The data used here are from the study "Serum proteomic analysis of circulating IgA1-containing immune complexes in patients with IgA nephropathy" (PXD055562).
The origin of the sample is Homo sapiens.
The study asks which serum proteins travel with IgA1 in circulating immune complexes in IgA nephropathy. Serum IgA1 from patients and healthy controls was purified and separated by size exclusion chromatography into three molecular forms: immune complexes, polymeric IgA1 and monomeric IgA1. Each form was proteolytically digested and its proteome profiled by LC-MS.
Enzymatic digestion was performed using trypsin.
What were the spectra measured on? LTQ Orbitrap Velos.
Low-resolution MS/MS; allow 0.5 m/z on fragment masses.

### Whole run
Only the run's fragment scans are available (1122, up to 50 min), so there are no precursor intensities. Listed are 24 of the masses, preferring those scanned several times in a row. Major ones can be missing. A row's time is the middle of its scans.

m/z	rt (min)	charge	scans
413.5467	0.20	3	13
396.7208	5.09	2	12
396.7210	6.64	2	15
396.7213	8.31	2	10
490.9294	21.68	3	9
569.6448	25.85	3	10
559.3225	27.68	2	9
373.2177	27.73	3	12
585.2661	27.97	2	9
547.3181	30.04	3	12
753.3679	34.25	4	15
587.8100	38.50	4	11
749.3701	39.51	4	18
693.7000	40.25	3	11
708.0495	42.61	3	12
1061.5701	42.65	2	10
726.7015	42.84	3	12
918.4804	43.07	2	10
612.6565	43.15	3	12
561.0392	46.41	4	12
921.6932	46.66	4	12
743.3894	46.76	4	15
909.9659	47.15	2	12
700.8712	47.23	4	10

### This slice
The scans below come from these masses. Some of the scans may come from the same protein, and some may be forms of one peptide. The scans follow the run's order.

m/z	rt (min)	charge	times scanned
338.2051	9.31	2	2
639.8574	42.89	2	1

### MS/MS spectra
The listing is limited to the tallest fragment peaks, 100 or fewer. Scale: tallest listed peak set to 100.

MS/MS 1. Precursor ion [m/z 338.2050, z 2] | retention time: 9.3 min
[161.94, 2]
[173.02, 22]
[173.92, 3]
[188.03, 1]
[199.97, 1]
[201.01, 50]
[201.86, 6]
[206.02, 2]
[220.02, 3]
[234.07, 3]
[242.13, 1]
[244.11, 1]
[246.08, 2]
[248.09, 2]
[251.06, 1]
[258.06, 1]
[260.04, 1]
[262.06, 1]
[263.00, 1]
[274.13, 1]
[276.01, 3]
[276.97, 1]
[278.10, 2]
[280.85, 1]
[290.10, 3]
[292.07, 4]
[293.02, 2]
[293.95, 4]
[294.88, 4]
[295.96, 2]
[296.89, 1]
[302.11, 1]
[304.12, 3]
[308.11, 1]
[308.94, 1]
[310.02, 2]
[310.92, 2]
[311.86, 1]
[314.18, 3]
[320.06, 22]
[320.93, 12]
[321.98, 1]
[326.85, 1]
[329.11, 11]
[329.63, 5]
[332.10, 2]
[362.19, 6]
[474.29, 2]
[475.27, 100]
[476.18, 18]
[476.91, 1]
Identified fragments: none
Sequence: unknown

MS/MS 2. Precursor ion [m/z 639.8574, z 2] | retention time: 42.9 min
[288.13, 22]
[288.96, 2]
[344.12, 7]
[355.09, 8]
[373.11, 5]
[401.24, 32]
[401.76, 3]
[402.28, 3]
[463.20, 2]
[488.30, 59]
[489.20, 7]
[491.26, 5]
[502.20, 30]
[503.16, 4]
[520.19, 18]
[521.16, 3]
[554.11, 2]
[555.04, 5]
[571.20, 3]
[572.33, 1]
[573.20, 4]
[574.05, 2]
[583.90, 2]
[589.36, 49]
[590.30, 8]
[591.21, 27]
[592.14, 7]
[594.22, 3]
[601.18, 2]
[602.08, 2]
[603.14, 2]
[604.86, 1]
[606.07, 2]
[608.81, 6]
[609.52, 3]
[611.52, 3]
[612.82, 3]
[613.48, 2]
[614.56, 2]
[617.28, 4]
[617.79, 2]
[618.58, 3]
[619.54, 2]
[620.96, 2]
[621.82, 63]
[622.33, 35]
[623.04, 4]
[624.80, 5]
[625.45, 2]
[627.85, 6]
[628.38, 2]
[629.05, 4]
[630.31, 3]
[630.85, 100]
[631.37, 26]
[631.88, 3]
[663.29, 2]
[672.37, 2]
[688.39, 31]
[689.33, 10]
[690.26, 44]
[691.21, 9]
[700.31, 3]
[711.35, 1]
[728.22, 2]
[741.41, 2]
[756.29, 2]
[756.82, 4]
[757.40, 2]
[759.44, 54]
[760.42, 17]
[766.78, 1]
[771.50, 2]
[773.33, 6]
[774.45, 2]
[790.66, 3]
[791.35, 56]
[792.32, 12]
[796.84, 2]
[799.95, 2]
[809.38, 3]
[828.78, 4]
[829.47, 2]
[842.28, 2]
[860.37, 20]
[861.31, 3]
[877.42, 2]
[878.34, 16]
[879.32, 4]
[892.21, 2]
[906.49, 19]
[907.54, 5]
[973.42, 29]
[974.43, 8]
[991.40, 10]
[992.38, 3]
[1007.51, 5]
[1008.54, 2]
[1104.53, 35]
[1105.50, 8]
Identified fragments:
m/z 288.13: y2+
m/z 401.24: y3+
m/z 488.30: y4+
m/z 489.20: y4+ isotope
m/z 630.85: precursor-H2O++
m/z 663.29: b5+
m/z 773.33: b6-H2O+
m/z 774.45: b6-H2O+ isotope
m/z 791.35: b6+
m/z 792.32: b6+ isotope
m/z 860.37: b7-H2O+
m/z 878.34: b7+
m/z 879.32: b7+ isotope
m/z 973.42: b8-H2O+
m/z 991.40: b8+
m/z 992.38: b8+ isotope
m/z 1104.53: b9+
m/z 1105.50: b9+ isotope
Sequence: LKEEYQSLIR 0.45; or FPAGPPSHSLLR 0.10

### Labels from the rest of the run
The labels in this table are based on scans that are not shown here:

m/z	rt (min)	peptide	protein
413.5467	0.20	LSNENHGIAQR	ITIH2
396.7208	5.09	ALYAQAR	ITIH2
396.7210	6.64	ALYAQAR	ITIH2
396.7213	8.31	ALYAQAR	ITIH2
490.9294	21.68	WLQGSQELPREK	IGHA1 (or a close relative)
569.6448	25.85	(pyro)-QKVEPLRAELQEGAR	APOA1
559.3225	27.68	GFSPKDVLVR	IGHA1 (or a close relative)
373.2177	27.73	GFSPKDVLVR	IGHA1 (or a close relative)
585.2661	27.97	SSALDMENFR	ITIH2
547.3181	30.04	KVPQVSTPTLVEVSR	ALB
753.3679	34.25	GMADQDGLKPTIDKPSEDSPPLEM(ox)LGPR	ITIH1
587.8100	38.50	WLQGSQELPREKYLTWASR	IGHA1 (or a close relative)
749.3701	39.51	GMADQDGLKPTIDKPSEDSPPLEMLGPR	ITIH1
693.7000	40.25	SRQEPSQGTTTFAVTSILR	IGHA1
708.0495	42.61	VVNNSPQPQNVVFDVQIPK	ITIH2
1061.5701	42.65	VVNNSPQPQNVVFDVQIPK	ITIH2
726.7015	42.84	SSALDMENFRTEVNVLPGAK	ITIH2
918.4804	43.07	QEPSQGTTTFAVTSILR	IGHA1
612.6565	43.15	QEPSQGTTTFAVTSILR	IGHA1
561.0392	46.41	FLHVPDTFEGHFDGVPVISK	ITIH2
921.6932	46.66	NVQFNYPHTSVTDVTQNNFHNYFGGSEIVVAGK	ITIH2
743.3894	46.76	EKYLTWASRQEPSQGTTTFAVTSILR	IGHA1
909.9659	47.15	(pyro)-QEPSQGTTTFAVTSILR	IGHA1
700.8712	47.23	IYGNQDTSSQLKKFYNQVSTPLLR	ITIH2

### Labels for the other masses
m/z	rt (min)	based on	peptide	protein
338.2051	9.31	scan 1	unassigned	-
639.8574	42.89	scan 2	LKEEYQSLIR (only a guess)	-